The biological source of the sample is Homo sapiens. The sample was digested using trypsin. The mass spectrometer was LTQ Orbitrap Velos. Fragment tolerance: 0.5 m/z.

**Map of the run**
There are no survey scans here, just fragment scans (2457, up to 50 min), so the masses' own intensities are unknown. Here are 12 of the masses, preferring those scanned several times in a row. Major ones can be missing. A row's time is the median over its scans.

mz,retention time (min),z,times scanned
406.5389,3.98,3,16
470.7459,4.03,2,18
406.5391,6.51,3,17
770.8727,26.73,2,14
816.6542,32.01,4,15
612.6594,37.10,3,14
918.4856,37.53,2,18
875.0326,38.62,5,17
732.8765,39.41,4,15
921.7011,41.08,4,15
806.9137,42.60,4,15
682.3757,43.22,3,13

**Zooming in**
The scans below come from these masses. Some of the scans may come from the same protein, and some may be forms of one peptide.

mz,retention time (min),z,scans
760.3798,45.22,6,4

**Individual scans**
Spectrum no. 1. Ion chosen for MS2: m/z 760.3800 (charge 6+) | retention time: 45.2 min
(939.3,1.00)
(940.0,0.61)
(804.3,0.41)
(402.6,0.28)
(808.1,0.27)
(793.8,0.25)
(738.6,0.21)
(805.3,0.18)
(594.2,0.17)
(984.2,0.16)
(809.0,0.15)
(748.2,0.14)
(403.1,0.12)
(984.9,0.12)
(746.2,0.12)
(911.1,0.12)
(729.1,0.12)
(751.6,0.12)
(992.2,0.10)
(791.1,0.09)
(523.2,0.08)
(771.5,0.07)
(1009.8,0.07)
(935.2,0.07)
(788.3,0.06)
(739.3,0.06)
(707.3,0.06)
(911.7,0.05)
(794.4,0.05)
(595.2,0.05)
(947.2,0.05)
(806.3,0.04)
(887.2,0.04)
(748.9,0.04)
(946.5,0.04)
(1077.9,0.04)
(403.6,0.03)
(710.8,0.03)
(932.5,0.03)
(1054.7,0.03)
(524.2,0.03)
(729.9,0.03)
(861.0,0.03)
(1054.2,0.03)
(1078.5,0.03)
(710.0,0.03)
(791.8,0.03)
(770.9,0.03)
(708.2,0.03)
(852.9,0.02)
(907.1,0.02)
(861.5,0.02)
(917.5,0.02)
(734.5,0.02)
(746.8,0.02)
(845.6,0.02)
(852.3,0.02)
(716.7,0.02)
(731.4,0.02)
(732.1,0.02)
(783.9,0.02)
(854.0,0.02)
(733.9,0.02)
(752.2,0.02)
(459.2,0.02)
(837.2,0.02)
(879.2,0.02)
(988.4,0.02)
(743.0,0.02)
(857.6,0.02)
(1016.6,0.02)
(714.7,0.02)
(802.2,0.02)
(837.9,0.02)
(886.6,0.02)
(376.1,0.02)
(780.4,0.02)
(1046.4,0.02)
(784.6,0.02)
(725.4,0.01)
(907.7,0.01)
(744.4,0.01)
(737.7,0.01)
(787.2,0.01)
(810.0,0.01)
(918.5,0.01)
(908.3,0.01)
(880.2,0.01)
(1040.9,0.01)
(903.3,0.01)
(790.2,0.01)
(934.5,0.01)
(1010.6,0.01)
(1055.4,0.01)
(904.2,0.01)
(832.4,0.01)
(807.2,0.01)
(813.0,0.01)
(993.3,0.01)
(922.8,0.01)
Sequences that fit:
1. DIM(ox)EKLDQQIPPRPFTHVNTTTSATHSTATILNPQDTYCR, probability 90%
Annotated peaks:
  746.2 b6
  791.1 b13 2+
  861.5 b7
  911.1 y16 2+

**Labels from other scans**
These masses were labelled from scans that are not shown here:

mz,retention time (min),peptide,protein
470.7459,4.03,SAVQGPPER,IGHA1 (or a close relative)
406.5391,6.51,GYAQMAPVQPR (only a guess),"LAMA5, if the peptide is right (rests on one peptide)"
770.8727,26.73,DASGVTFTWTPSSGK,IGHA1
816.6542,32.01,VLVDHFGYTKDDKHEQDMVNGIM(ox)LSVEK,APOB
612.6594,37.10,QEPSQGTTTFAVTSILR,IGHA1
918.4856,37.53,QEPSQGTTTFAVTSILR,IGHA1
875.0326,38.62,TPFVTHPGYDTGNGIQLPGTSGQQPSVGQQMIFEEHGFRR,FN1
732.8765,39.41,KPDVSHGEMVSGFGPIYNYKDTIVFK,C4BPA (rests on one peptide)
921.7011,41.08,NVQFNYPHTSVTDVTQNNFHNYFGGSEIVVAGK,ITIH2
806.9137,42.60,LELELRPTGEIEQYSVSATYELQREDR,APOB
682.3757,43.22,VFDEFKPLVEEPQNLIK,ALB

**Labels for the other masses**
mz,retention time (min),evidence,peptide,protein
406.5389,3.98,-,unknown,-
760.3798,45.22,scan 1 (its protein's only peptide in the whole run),DIM(ox)EKLDQQIPPRPFTHVNTTTSATHSTATILNPQDTYCR,NXPE2 (rests on one peptide)